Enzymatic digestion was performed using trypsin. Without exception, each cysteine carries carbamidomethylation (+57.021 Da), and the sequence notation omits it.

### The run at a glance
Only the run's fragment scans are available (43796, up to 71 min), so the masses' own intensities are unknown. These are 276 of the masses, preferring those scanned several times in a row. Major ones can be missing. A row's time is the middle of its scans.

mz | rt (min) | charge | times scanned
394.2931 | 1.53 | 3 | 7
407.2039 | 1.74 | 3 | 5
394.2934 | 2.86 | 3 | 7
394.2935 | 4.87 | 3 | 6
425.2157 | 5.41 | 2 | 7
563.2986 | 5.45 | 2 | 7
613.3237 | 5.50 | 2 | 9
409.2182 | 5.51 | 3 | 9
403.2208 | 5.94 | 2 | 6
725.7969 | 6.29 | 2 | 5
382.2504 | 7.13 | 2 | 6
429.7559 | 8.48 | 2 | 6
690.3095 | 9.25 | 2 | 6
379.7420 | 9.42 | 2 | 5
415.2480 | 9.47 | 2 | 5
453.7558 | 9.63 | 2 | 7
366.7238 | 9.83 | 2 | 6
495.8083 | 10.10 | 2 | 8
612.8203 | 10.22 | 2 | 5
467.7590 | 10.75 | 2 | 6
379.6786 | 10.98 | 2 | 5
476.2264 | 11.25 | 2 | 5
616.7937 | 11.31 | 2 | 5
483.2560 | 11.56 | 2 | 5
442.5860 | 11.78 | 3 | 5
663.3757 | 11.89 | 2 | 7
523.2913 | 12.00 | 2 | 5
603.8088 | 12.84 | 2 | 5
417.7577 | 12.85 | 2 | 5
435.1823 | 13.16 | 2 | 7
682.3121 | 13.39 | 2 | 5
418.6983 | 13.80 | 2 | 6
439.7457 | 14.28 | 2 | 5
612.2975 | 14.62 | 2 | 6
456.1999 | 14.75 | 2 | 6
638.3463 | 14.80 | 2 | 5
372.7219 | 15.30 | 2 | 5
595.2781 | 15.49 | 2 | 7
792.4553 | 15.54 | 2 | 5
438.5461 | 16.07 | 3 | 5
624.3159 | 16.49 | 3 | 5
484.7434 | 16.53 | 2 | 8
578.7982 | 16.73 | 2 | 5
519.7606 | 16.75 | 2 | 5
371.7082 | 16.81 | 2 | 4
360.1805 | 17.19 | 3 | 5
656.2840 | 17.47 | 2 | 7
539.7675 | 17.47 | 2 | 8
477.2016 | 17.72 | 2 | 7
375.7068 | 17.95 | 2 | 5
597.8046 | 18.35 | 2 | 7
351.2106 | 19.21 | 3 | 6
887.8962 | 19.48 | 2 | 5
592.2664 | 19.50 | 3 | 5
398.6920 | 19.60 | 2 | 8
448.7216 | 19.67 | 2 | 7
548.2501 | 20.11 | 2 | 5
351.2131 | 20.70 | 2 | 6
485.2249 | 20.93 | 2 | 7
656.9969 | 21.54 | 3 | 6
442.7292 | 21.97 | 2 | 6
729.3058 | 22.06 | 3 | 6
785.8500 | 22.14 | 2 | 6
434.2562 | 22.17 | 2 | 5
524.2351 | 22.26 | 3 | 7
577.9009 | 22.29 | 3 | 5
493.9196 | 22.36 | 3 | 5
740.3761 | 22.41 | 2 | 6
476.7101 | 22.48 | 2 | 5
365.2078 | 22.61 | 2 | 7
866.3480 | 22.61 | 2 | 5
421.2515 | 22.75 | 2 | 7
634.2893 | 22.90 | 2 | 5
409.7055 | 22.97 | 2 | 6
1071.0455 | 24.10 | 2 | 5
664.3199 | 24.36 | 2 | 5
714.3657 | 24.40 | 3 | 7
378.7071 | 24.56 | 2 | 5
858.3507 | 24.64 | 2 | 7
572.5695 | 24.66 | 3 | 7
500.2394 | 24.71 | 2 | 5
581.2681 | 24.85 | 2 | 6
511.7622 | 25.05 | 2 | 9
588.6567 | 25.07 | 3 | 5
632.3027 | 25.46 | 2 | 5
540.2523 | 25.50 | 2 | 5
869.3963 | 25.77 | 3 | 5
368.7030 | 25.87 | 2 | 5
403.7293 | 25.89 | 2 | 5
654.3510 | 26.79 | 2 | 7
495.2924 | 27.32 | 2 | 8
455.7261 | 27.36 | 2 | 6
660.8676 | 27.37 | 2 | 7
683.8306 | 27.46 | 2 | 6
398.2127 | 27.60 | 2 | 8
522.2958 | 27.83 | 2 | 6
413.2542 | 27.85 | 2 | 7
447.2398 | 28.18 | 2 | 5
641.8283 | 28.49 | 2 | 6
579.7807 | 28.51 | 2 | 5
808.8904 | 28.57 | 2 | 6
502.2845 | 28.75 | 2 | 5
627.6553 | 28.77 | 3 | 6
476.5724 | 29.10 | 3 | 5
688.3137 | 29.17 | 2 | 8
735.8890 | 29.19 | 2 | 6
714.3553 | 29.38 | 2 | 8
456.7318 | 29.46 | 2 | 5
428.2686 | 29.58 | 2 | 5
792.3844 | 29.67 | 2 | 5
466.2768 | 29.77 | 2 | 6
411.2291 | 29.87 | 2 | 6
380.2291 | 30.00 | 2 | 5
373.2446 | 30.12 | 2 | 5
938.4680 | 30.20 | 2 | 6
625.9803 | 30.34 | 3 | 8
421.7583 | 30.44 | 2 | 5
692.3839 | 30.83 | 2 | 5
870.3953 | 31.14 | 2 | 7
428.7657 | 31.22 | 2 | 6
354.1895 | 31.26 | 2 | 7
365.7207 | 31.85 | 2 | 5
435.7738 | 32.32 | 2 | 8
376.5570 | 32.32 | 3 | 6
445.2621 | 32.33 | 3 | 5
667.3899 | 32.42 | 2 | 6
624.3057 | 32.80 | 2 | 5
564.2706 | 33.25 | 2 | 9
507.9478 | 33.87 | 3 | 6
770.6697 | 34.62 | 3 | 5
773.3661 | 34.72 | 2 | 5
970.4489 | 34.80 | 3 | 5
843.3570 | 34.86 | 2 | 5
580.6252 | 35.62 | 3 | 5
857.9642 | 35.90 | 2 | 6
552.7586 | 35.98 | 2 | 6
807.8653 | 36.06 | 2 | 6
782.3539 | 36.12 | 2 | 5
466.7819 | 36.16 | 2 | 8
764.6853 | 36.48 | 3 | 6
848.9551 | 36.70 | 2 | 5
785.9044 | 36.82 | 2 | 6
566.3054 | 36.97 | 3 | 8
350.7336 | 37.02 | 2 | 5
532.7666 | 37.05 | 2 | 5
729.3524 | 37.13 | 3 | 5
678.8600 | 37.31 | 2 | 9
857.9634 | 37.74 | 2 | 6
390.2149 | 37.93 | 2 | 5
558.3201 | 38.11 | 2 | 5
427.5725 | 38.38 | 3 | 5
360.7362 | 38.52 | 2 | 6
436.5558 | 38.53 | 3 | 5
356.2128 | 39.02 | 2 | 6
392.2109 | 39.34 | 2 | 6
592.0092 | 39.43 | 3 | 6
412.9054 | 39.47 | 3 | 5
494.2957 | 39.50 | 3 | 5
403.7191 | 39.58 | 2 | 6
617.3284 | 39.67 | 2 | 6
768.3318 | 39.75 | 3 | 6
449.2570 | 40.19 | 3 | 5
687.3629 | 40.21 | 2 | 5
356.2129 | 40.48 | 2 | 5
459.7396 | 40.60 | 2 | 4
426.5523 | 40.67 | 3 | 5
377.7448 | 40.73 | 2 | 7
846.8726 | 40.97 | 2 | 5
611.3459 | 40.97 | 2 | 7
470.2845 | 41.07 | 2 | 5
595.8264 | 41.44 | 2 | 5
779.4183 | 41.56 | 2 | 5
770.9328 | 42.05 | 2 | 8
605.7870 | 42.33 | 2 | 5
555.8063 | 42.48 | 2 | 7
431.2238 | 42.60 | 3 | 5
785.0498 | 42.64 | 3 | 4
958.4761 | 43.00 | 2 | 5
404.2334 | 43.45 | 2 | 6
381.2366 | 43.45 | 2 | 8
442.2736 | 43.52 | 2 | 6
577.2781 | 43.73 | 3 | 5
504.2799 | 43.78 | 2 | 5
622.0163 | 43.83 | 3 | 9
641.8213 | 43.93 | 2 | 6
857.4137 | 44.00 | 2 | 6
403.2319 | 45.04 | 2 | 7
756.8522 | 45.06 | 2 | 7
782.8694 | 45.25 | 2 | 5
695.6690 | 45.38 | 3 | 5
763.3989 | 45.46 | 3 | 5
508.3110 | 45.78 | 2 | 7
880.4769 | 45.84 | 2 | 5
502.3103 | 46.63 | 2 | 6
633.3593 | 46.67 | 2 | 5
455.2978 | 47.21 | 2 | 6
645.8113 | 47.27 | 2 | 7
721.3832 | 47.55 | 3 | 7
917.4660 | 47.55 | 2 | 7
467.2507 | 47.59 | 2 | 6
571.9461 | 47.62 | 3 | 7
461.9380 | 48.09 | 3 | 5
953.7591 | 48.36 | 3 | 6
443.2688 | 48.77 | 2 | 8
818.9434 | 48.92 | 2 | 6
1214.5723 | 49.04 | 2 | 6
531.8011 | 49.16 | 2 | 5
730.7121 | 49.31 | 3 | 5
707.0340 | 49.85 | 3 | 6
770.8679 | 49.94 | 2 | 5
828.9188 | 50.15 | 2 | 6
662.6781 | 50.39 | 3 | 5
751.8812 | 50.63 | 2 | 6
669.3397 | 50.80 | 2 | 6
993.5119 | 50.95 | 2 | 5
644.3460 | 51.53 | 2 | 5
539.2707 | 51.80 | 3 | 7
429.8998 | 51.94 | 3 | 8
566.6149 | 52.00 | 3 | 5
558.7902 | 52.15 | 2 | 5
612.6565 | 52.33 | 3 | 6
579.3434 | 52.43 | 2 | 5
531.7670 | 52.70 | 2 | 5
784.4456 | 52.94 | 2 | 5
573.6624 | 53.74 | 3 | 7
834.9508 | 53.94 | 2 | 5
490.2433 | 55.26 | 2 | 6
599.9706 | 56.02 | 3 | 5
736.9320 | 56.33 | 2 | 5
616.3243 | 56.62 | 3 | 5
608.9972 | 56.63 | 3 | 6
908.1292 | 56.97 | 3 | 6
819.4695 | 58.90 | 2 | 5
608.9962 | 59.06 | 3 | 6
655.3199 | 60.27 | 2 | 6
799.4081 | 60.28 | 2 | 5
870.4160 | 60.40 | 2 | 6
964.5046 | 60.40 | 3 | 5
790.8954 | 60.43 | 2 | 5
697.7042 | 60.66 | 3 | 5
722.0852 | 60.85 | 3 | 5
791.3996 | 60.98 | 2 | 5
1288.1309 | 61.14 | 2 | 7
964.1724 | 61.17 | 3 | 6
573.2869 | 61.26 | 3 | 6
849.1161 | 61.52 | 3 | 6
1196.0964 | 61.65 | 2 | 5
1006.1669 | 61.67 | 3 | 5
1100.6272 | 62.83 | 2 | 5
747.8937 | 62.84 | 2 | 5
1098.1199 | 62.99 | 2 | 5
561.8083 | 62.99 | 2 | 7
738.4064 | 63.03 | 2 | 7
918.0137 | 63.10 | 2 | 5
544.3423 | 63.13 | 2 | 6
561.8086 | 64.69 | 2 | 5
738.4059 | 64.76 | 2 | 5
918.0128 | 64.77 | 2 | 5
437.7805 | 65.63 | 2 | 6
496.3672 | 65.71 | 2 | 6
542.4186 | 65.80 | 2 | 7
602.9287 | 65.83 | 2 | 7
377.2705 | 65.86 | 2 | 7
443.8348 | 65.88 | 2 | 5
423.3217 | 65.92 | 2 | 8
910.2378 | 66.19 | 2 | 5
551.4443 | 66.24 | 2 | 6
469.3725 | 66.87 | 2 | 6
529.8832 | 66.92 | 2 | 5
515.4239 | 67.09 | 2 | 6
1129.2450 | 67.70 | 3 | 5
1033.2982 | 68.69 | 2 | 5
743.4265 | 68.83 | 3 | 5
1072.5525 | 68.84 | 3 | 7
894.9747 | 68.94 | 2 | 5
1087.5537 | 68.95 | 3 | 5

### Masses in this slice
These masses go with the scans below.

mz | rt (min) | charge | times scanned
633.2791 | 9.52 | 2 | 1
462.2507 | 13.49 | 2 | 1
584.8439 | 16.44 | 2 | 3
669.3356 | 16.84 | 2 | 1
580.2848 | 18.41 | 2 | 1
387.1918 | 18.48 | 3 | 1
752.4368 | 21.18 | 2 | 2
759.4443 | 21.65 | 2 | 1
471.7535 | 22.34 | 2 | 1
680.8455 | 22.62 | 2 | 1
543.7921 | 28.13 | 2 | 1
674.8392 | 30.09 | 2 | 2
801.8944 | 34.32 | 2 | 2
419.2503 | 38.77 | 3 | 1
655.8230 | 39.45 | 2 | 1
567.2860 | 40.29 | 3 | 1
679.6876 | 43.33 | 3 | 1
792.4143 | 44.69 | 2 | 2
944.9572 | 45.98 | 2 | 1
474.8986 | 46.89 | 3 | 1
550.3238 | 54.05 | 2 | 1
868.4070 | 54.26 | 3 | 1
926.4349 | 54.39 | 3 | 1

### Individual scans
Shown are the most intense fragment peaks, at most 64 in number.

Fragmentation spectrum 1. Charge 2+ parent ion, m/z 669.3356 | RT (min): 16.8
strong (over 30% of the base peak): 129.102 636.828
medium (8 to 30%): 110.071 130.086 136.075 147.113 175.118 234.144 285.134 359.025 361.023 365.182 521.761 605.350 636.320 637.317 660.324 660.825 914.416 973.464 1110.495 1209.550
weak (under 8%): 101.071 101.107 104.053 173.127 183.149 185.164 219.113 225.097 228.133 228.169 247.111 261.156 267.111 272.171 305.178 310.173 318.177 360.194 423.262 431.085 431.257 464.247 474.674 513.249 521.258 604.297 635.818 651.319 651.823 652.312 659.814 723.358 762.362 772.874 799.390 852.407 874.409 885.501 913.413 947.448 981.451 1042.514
Assignments:
101.11 → a1
104.05 → immonium M
129.10 → y1-H2O
130.09 → y1-NH3
147.11 → y1
228.17 → b2
234.14 → y2
365.18 → y3
464.25 → y4
660.32 → precursor-H2O^2+
660.83 → precursor-NH3^2+
723.36 → y7
852.41 → y8
874.41 → b8
973.46 → b9
981.45 → y9
1110.50 → y10
1209.55 → y11
Ranked matches: {"KVEEESTAVMSK": "very strong, 99%"}

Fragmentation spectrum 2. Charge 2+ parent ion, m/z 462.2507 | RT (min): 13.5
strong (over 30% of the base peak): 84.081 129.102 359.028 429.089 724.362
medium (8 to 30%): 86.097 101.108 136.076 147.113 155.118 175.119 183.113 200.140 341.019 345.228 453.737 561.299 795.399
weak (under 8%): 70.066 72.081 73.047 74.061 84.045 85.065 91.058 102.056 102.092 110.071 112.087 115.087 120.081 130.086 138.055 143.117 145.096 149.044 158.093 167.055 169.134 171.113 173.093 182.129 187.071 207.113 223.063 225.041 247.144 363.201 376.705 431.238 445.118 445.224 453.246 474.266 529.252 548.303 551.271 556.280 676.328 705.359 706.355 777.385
Assignments:
84.05 → immonium E-H2O
84.08 → immonium K-NH3
86.10 → immonium L/I
101.11 → a1
102.06 → immonium E
112.09 → immonium R-NH3
136.08 → immonium Y
158.09 → y1-NH3
175.12 → y1
182.13 → b2-H2O
183.11 → b2-NH3
200.14 → b2
345.23 → y3
363.20 → b3
453.25 → precursor-H2O^2+
453.74 → precursor-NH3^2+
474.27 → y4
561.30 → y5
706.36 → y6-H2O
724.36 → y6
777.39 → y7-H2O
795.40 → y7
Ranked matches: {"KAYSEGLR": "very strong, 99%"}

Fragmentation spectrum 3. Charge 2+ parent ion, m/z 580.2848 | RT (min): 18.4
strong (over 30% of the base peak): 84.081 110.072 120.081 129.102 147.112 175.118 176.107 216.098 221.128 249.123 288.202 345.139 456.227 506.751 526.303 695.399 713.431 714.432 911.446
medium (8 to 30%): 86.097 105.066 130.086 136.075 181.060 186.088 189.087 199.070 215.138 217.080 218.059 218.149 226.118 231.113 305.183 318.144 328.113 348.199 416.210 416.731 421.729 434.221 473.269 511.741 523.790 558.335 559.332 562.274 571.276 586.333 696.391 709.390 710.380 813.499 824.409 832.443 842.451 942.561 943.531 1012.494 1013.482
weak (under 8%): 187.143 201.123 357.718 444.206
Assignments:
84.08 → immonium K-NH3
120.08 → immonium F
129.10 → y1-H2O
130.09 → y1-NH3
147.11 → y1
201.12 → y2-NH3
218.15 → y2
221.13 → a2
231.11 → b2-H2O
249.12 → b2
305.18 → y3
318.14 → b3-H2O
416.21 → y4-H2O
434.22 → y4
456.23 → y8^2+
506.75 → y9^2+
571.28 → precursor-H2O^2+
709.39 → y6
824.41 → y7
911.45 → y8
1012.49 → y9
Ranked matches: {"FTSDKFESAK": "very strong, 99%"}

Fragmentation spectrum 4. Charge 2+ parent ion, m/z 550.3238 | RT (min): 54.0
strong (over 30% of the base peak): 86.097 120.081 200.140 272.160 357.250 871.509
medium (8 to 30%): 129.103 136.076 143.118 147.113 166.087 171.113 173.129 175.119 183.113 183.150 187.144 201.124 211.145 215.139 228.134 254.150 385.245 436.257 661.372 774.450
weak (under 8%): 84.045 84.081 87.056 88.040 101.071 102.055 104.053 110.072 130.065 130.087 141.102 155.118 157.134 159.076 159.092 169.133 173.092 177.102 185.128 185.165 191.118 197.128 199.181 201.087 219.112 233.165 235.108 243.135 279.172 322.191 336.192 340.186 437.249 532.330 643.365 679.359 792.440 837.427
Assignments:
84.05 → immonium E-H2O
86.10 → immonium L/I
87.06 → a1
102.06 → immonium E
104.05 → immonium M
175.12 → y1
200.14 → a2
228.13 → b2
340.19 → int(PIE)
436.26 → y7^2+
532.33 → y4
643.37 → y5-H2O
661.37 → y5
774.45 → y6
871.51 → y7
Ranked matches: {"NIPIEMLIR isolated at M+1": "very strong, 99%"}

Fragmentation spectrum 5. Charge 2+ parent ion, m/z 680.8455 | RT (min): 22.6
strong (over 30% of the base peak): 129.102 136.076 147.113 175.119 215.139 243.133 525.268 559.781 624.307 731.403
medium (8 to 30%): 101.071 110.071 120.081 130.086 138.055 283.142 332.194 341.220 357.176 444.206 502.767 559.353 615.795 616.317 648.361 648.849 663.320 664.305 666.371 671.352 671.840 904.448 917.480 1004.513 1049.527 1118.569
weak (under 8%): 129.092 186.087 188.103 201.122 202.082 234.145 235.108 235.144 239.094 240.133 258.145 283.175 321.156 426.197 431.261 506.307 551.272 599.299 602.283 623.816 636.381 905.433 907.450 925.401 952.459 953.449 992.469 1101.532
Assignments:
101.07 → immonium Q
129.10 → y1-H2O
130.09 → y1-NH3
147.11 → y1
186.09 → int(GQ)
202.08 → int(NS)
215.14 → a2
243.13 → b2
258.15 → y2-NH3
332.19 → y3
357.18 → b3
426.20 → b4-H2O
431.26 → y4
444.21 → b4
502.77 → y9^2+
551.27 → y10-NH3^2+
559.35 → y5
559.78 → y10^2+
615.80 → y11-NH3^2+
624.31 → y11^2+
671.84 → precursor-H2O^2+
731.40 → y7
917.48 → y8
1004.51 → y9
1101.53 → y10-NH3
1118.57 → y10
Ranked matches: {"IENSWGDKVGQK": "very strong, 99%"}

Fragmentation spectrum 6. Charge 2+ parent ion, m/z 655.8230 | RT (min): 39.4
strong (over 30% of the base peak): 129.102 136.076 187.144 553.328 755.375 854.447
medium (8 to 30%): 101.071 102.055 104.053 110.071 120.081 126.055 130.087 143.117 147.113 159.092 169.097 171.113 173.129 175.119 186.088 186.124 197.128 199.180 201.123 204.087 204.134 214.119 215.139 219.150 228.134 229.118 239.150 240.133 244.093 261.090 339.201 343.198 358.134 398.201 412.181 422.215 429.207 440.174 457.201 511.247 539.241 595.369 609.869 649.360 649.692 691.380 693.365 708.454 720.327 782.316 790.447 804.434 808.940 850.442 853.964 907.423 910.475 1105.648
Assignments:
101.07 → immonium Q
102.06 → immonium E
104.05 → immonium M
129.10 → y1-H2O
130.09 → y1-NH3
136.08 → immonium Y
147.11 → y1
244.09 → b3
358.13 → b4
422.22 → y3
429.21 → a5
440.17 → b5-NH3
457.20 → b5
539.24 → b6-NH3
691.38 → y6-CH4SO
755.38 → y6
790.45 → y7-CH4SO
854.45 → y7
Ranked matches: {"GGENVVGYLM[Oxidation]QK": "very strong, 99%"}

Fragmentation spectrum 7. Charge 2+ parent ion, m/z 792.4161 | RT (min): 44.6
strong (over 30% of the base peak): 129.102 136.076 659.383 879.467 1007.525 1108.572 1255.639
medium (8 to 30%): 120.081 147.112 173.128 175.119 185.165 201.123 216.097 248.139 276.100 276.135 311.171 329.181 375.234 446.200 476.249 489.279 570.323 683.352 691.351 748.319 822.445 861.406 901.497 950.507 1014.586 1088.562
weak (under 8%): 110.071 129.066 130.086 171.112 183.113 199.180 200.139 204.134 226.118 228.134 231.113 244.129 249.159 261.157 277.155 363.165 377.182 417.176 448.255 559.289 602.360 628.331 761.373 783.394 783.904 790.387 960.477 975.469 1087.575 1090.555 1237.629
Assignments:
120.08 → immonium F
129.07 → int(GA)
136.08 → immonium Y
171.11 → int(GI)
173.13 → a2
175.12 → y1
183.11 → b2-H2O
200.14 → int(IN-CO)
201.12 → b2
216.10 → int(SQ)
228.13 → int(IN)
248.14 → int(QF-CO)
276.14 → int(QF)
311.17 → b3-H2O
329.18 → b3
363.17 → int(SQF)
375.23 → y3
377.18 → int(QFT)
448.26 → a4
476.25 → b4
489.28 → y4
559.29 → b5-H2O
602.36 → y5
659.38 → y6
683.35 → y13-H2O^2+
783.90 → precursor-NH3^2+
822.45 → y7
879.47 → y8
950.51 → y9
1007.53 → y10
1090.56 → y11-H2O
1108.57 → y11
1237.63 → y12-H2O
1255.64 → y12
Ranked matches: {"LSQFTGAGYGINSIR": "very strong, 99%"}

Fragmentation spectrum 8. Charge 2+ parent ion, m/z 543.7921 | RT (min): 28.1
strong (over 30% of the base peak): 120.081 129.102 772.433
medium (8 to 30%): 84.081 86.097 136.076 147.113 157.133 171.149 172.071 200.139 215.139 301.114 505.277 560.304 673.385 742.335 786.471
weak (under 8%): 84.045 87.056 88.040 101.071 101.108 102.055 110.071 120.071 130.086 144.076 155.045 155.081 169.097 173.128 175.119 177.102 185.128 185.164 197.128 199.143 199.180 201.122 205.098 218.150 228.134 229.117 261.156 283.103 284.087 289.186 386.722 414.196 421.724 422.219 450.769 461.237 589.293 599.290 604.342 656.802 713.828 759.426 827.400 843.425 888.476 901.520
Assignments:
84.05 → immonium E-H2O
84.08 → immonium K-NH3
86.10 → immonium L/I
87.06 → a1
88.04 → immonium D
101.11 → immonium K
102.06 → immonium E
129.10 → y1-H2O
130.09 → y1-NH3
144.08 → a2
147.11 → y1
155.05 → b2-NH3
172.07 → b2
200.14 → y2-H2O
201.12 → y2-NH3
218.15 → y2
283.10 → b3-H2O
284.09 → b3-NH3
289.19 → y3
301.11 → b3
414.20 → b4
461.24 → y5
560.30 → y6
673.39 → y7
786.47 → y8
Ranked matches: {"NGEIIVGDAAK": "very strong, 99%"}
Probably co-isolated: LAKPAVPFGGK, charge 2, m/z 542.83; its peaks: b2 185.13, y3 261.16, y5 505.28, y6 604.34, y8 772.43

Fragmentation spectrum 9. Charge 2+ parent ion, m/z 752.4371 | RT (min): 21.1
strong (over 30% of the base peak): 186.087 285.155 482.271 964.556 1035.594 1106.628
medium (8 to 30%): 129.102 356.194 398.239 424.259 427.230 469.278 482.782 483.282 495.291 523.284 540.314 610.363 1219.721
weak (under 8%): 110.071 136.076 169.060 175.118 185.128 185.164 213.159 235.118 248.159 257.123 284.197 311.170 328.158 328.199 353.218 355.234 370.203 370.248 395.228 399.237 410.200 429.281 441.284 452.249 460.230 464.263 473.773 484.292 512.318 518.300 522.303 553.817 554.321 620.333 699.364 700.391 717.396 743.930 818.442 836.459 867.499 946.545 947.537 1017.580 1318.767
Assignments:
110.07 → immonium H
129.10 → y1-H2O
169.06 → b2-NH3
185.13 → int(LA)
185.16 → int(VL-CO)
186.09 → b2
213.16 → int(VL)
235.12 → int(PH)
248.16 → y2
284.20 → int(VLA)
285.16 → b3
353.22 → int(LAAP)
355.23 → int(VLAA)
398.24 → b4
441.28 → a5
452.25 → b5-NH3
464.26 → y4-H2O
469.28 → b5
473.77 → y9-H2O^2+
482.27 → y4
482.78 → y9^2+
512.32 → a6
518.30 → y10^2+
522.30 → b6-H2O
523.28 → b6-NH3
540.31 → b6
553.82 → y11^2+
554.32 → y11^2+ 13C
610.36 → y5
620.33 → b7-NH3
867.50 → y8
946.55 → y9-H2O
947.54 → y9-NH3
964.56 → y9
1017.58 → y10-H2O
1035.59 → y10
1106.63 → y11
1219.72 → y12
Ranked matches: {"GQVLAAPGSIKPHTK": "very strong, 99%"}

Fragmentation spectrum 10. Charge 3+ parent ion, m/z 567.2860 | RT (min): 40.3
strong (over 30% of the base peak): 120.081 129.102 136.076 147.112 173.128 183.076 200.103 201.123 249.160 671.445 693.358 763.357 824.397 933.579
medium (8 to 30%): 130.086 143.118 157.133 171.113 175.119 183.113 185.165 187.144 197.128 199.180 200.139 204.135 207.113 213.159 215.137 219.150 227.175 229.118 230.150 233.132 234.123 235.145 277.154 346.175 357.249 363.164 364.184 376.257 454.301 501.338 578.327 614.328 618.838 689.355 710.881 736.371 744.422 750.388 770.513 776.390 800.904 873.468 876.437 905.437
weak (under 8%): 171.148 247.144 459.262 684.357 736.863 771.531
Assignments:
129.10 → y1-H2O
130.09 → y1-NH3
136.08 → immonium Y
147.11 → y1
201.12 → a2
229.12 → b2
364.18 → a3
376.26 → y3
578.33 → y5
693.36 → y6
736.37 → y12^2+
763.36 → b6
824.40 → y7
876.44 → b7
Ranked matches: {"DLYKNEIMDAMTKK": "very strong, 99%"}

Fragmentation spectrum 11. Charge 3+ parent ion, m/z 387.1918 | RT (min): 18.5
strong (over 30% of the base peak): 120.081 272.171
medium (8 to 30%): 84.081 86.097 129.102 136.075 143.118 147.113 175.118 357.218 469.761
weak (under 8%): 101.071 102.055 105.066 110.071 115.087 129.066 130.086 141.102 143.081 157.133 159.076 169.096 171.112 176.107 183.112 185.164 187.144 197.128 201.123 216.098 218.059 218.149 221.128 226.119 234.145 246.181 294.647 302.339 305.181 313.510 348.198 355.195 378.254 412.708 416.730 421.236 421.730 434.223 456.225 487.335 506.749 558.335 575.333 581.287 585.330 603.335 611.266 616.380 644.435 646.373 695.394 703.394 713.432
The same neutral mass as scan 3, at another charge and at about the same time. Recurring here: scan 3's y1, y2, y3, y4, y8^2+ and y9^2+.
Assignments:
84.08 → immonium K-NH3
102.06 → immonium E
120.08 → immonium F
129.10 → y1-H2O
130.09 → y1-NH3
147.11 → y1
201.12 → y2-NH3
218.15 → y2
221.13 → a2
305.18 → y3
355.20 → y6^2+
412.71 → y7^2+
434.22 → y4
456.23 → y8^2+
506.75 → y9^2+
581.29 → y5
Ranked matches: {"FTSDKFESAK": "very strong, 99%"}

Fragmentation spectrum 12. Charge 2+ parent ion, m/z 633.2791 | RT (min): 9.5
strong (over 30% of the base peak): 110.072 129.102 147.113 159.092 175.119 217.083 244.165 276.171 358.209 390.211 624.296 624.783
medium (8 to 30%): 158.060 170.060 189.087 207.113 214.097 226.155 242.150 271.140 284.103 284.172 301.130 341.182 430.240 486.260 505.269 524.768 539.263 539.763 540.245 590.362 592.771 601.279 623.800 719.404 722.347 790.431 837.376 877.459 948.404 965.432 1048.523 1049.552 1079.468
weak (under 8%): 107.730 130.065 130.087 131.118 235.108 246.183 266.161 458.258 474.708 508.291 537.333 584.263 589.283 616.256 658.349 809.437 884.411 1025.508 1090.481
Assignments:
129.10 → y1-H2O
130.09 → y1-NH3
147.11 → y1
159.09 → immonium W
284.10 → b2-NH3
301.13 → b2
474.71 → y8-NH3^2+
540.25 → y9^2+
601.28 → precursor-CH4SO^2+
658.35 → y6-CH4SO
722.35 → y6
837.38 → y7
948.40 → y8-NH3
965.43 → y8
1079.47 → y9
Ranked matches: {"WNQDGENM[Oxidation]KK": "strong, 90%"}

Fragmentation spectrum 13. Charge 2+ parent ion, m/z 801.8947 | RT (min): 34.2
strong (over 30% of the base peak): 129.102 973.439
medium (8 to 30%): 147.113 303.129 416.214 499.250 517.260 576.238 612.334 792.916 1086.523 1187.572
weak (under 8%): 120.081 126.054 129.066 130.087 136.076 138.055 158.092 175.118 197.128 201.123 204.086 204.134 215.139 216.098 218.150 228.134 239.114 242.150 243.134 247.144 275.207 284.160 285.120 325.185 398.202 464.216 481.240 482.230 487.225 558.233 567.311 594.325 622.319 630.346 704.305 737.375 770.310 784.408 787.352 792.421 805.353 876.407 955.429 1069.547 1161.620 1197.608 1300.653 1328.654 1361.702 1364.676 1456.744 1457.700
Assignments:
129.10 → y1-H2O
130.09 → y1-NH3
147.11 → y1
197.13 → int(LT-H2O)
204.13 → y2
215.14 → int(LT)
216.10 → int(SQ)
242.15 → int(QL)
285.12 → b3-H2O
303.13 → b3
398.20 → b4-H2O
416.21 → b4
487.23 → y9^2+
499.25 → b5-H2O
517.26 → b5
558.23 → y5-H2O
612.33 → b6-H2O
630.35 → b6
704.31 → y6
805.35 → y7
955.43 → y9-H2O
973.44 → y9
1086.52 → y10
1187.57 → b11
1300.65 → y12
Ranked matches: {"SSQLTLPATQCPDGK": "very strong, 99%"}

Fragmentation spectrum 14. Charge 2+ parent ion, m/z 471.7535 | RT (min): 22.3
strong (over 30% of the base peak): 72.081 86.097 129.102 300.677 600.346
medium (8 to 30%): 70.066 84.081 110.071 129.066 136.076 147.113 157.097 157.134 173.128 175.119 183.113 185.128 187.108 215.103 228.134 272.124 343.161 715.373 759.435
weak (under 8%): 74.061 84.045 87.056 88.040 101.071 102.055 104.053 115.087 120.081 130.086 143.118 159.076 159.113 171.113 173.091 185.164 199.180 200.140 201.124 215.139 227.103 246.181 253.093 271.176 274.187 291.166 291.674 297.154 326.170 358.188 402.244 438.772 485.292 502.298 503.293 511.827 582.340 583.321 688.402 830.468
Assignments:
70.07 → immonium P
72.08 → immonium V
74.06 → immonium T
84.05 → immonium Q-NH3
88.04 → immonium D
101.07 → a2
129.07 → b2
129.10 → int(GV-CO)
157.10 → int(GV)
175.12 → y1
187.11 → int(VD-CO)
200.14 → a3
215.10 → int(VD)
228.13 → b3
272.12 → int(GVD)
274.19 → y2
291.67 → y5-H2O^2+
300.68 → y5^2+
343.16 → b4
358.19 → y6^2+
402.24 → y3
503.29 → y4
582.34 → y5-H2O
583.32 → y5-NH3
600.35 → y5
715.37 → y6
Ranked matches: {"AGVDPTQVR": "very strong, 99%"}

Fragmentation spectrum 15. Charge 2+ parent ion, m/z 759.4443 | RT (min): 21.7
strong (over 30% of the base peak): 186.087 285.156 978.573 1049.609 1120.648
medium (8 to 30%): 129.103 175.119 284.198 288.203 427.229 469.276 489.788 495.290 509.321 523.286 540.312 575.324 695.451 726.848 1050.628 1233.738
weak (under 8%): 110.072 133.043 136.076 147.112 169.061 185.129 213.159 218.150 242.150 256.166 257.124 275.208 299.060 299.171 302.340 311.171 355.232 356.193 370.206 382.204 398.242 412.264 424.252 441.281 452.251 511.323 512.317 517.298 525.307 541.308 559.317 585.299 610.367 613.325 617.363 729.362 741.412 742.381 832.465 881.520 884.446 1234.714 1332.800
Assignments: none made
Ranked matches: not identified

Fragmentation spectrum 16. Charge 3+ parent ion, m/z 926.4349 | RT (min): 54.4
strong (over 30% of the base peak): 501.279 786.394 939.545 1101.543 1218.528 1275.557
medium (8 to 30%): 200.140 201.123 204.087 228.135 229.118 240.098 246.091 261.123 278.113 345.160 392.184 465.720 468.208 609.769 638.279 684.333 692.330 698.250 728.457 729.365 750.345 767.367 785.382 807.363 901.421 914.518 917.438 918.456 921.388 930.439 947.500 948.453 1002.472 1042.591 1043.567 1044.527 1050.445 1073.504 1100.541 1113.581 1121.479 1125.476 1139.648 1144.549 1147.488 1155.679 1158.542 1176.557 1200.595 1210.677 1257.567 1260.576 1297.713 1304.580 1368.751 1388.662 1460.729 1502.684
Assignments:
240.10 → b2-NH3
261.12 → y2-NH3
392.18 → int(YLD)
468.21 → b4-NH3
609.77 → y11^2+
638.28 → y12^2+
684.33 → b7
692.33 → y6
767.37 → b8-H2O
785.38 → b8
807.36 → y7
930.44 → b9-H2O
948.45 → b9
1050.45 → y9
1121.48 → y10
1158.54 → b11-H2O
1176.56 → b11
1218.53 → y11
1275.56 → y12
1502.68 → y14
Ranked matches: {"QQLDAGATYLDVNIGPAENDGEDLMK": "very strong, 99%"}

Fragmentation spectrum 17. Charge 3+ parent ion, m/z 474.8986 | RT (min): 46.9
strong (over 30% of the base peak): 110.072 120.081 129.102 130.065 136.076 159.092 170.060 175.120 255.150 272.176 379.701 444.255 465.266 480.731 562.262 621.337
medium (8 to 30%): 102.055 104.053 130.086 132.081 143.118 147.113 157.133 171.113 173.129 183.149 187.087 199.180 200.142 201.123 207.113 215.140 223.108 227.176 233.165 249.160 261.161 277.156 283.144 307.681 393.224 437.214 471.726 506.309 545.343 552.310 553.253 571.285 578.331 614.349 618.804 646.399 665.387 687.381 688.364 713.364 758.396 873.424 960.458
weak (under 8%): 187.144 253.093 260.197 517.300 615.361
Assignments:
110.07 → immonium H
120.08 → immonium F
136.08 → immonium Y
159.09 → immonium W
175.12 → y1
233.17 → int(IF-CO)
249.16 → int(LY-CO)
253.09 → int(DH)
261.16 → int(IF)
272.18 → a2
277.16 → int(LY)
379.70 → y6^2+
393.22 → y3
437.21 → y7^2+
471.73 → y8-H2O^2+
480.73 → y8^2+
506.31 → y4
553.25 → y9-H2O^2+
562.26 → y9^2+
618.80 → y10^2+
621.34 → y5
758.40 → y6
873.42 → y7
960.46 → y8
Ranked matches: {"WLYSDHDIFAR": "very strong, 99%"}

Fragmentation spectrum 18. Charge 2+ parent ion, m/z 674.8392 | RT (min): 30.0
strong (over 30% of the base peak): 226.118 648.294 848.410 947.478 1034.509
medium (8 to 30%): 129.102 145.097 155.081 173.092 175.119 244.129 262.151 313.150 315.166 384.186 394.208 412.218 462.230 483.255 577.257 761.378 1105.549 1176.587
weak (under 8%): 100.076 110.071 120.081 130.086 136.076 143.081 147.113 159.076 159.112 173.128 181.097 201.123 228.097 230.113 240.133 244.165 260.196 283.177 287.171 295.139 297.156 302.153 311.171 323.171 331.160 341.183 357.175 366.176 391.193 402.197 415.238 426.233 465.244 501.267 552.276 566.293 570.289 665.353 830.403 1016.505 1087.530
Assignments: none made
Ranked matches: none found

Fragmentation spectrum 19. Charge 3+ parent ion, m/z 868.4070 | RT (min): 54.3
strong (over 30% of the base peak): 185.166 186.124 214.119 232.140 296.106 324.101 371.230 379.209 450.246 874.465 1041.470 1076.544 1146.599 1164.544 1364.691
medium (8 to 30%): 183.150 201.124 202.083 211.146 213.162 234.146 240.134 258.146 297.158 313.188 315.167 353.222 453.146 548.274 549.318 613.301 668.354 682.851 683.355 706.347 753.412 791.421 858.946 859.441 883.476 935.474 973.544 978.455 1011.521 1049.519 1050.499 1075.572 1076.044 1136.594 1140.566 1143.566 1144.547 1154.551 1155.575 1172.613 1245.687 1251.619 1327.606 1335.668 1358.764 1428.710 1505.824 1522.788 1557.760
Assignments:
234.15 → y2
296.11 → a2
324.10 → b2
353.22 → int(ELK-H2O)
371.23 → int(ELK)
453.15 → b3
753.41 → y13^2+
874.47 → y15-NH3^2+
1011.52 → y17^2+
1075.57 → y9
1076.04 → y18^2+
1076.54 → y18^2+ 13C
1140.57 → y19^2+
1146.60 → y10
1245.69 → y11
1358.76 → y12
1505.82 → y13
Ranked matches: {"CYEEEQCVFLVAELKNDIESK": "strong, 90%"}

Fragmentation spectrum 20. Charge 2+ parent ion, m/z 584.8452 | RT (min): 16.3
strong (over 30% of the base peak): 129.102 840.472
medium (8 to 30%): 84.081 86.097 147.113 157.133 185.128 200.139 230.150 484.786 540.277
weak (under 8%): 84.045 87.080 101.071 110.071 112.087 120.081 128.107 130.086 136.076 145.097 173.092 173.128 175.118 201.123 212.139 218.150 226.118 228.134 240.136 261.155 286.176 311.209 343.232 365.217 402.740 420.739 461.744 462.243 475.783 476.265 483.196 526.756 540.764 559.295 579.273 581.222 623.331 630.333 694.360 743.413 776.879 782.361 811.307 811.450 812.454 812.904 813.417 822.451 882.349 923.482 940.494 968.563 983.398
Assignments:
84.08 → immonium K-NH3
86.10 → immonium L/I
110.07 → immonium H
120.08 → immonium F
129.10 → y1-H2O
130.09 → y1-NH3
147.11 → y1
173.13 → a2
200.14 → y2-H2O
201.12 → b2
218.15 → y2
311.21 → b3-H2O
365.22 → y3
402.74 → b8^2+
420.74 → y8^2+
484.79 → y9^2+
559.30 → y5
623.33 → int(PLAGHF)
630.33 → y6
743.41 → y7
840.47 → y8
968.56 → y9
Ranked matches: {"VTKPLAGHFAK": "very strong, 99%"}

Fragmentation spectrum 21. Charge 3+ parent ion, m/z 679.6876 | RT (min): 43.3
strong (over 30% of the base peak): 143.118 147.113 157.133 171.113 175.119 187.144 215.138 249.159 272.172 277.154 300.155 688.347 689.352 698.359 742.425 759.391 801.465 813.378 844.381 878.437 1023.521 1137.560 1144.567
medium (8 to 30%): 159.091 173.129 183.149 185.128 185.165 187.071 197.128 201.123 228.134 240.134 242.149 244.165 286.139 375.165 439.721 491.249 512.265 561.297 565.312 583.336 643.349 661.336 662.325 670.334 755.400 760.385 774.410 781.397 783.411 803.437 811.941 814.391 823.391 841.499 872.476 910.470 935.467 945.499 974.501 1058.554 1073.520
Assignments:
175.12 → y1
240.13 → b4-NH3^2+
439.72 → y8^2+
565.31 → y5
643.35 → b5
662.33 → y6-H2O
688.35 → y13-H2O^2+
742.43 → b6
781.40 → y7
841.50 → b7
878.44 → y8
Ranked matches: {"IRPEFVVSTEPTDGGIYR isolated at M+1": "strong, 90%"}

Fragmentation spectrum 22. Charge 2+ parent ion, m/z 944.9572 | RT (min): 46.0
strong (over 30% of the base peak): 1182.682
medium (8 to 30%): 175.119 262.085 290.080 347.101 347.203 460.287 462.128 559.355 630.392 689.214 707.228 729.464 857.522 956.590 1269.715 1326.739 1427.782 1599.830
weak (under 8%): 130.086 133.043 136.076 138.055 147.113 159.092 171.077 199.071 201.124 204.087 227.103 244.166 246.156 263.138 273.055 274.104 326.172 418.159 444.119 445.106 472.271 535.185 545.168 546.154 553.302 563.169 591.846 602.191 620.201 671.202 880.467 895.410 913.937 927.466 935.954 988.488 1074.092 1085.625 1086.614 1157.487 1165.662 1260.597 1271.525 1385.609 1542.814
Assignments:
133.04 → a1
175.12 → y1
227.10 → int(PE)
246.16 → y2
262.09 → a2
274.10 → int(GDT)
290.08 → b2
326.17 → int(PEV)
347.10 → b3
347.20 → y3
444.12 → b4-H2O
460.29 → y4
462.13 → b4
545.17 → b5-H2O
559.36 → y5
591.85 → y11^2+
602.19 → b6-H2O
620.20 → b6
630.39 → y6
689.21 → b7-H2O
707.23 → b7
729.46 → y7
857.52 → y8
935.95 → precursor-H2O^2+
956.59 → y9
1085.63 → y10
1165.66 → y11-NH3
1182.68 → y11
1269.72 → y12
1326.74 → y13
1427.78 → y14
1542.81 → y15
1599.83 → y16
Ranked matches: {"CEGDTGSPEVQVAVLTAR": "very strong, 99%"}

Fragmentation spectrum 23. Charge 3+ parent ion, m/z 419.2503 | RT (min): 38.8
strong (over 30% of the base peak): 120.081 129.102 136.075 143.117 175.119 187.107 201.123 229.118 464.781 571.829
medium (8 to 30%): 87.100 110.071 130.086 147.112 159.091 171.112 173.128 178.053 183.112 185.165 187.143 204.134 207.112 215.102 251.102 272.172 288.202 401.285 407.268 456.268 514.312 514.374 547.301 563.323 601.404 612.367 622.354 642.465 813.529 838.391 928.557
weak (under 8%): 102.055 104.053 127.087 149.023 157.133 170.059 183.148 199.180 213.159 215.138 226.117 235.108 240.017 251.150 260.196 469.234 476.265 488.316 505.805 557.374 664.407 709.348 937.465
Assignments:
175.12 → y1
201.12 → a2
229.12 → b2
288.20 → y2
401.29 → y3
407.27 → y7^2+
456.27 → y8-NH3^2+
464.78 → y8^2+
505.81 → y9-NH3^2+
514.31 → y9^2+
514.37 → y4
571.83 → y10^2+
642.47 → y5
813.53 → y7
928.56 → y8
Ranked matches: {"IDVDGNKLILR": "very strong, 99%"}

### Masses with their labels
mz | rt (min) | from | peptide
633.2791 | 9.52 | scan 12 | WNQDGENM[Oxidation]KK
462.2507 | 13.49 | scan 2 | KAYSEGLR
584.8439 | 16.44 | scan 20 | VTKPLAGHFAK
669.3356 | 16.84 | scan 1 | KVEEESTAVMSK
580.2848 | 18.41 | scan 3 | FTSDKFESAK
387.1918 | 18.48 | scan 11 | FTSDKFESAK
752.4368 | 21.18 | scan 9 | GQVLAAPGSIKPHTK
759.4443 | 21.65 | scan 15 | unknown
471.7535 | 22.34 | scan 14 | AGVDPTQVR
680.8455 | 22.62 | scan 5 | IENSWGDKVGQK
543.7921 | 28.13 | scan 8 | NGEIIVGDAAK
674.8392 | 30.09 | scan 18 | unknown
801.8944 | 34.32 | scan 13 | SSQLTLPATQCPDGK
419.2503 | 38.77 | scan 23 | IDVDGNKLILR
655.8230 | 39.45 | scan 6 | GGENVVGYLM[Oxidation]QK
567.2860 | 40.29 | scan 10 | DLYKNEIMDAMTKK
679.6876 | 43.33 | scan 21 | IRPEFVVSTEPTDGGIYR isolated at M+1
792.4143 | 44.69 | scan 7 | LSQFTGAGYGINSIR
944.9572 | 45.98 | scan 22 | CEGDTGSPEVQVAVLTAR
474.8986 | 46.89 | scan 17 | WLYSDHDIFAR
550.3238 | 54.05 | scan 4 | NIPIEMLIR isolated at M+1
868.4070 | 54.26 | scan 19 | CYEEEQCVFLVAELKNDIESK
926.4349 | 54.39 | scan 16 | QQLDAGATYLDVNIGPAENDGEDLMK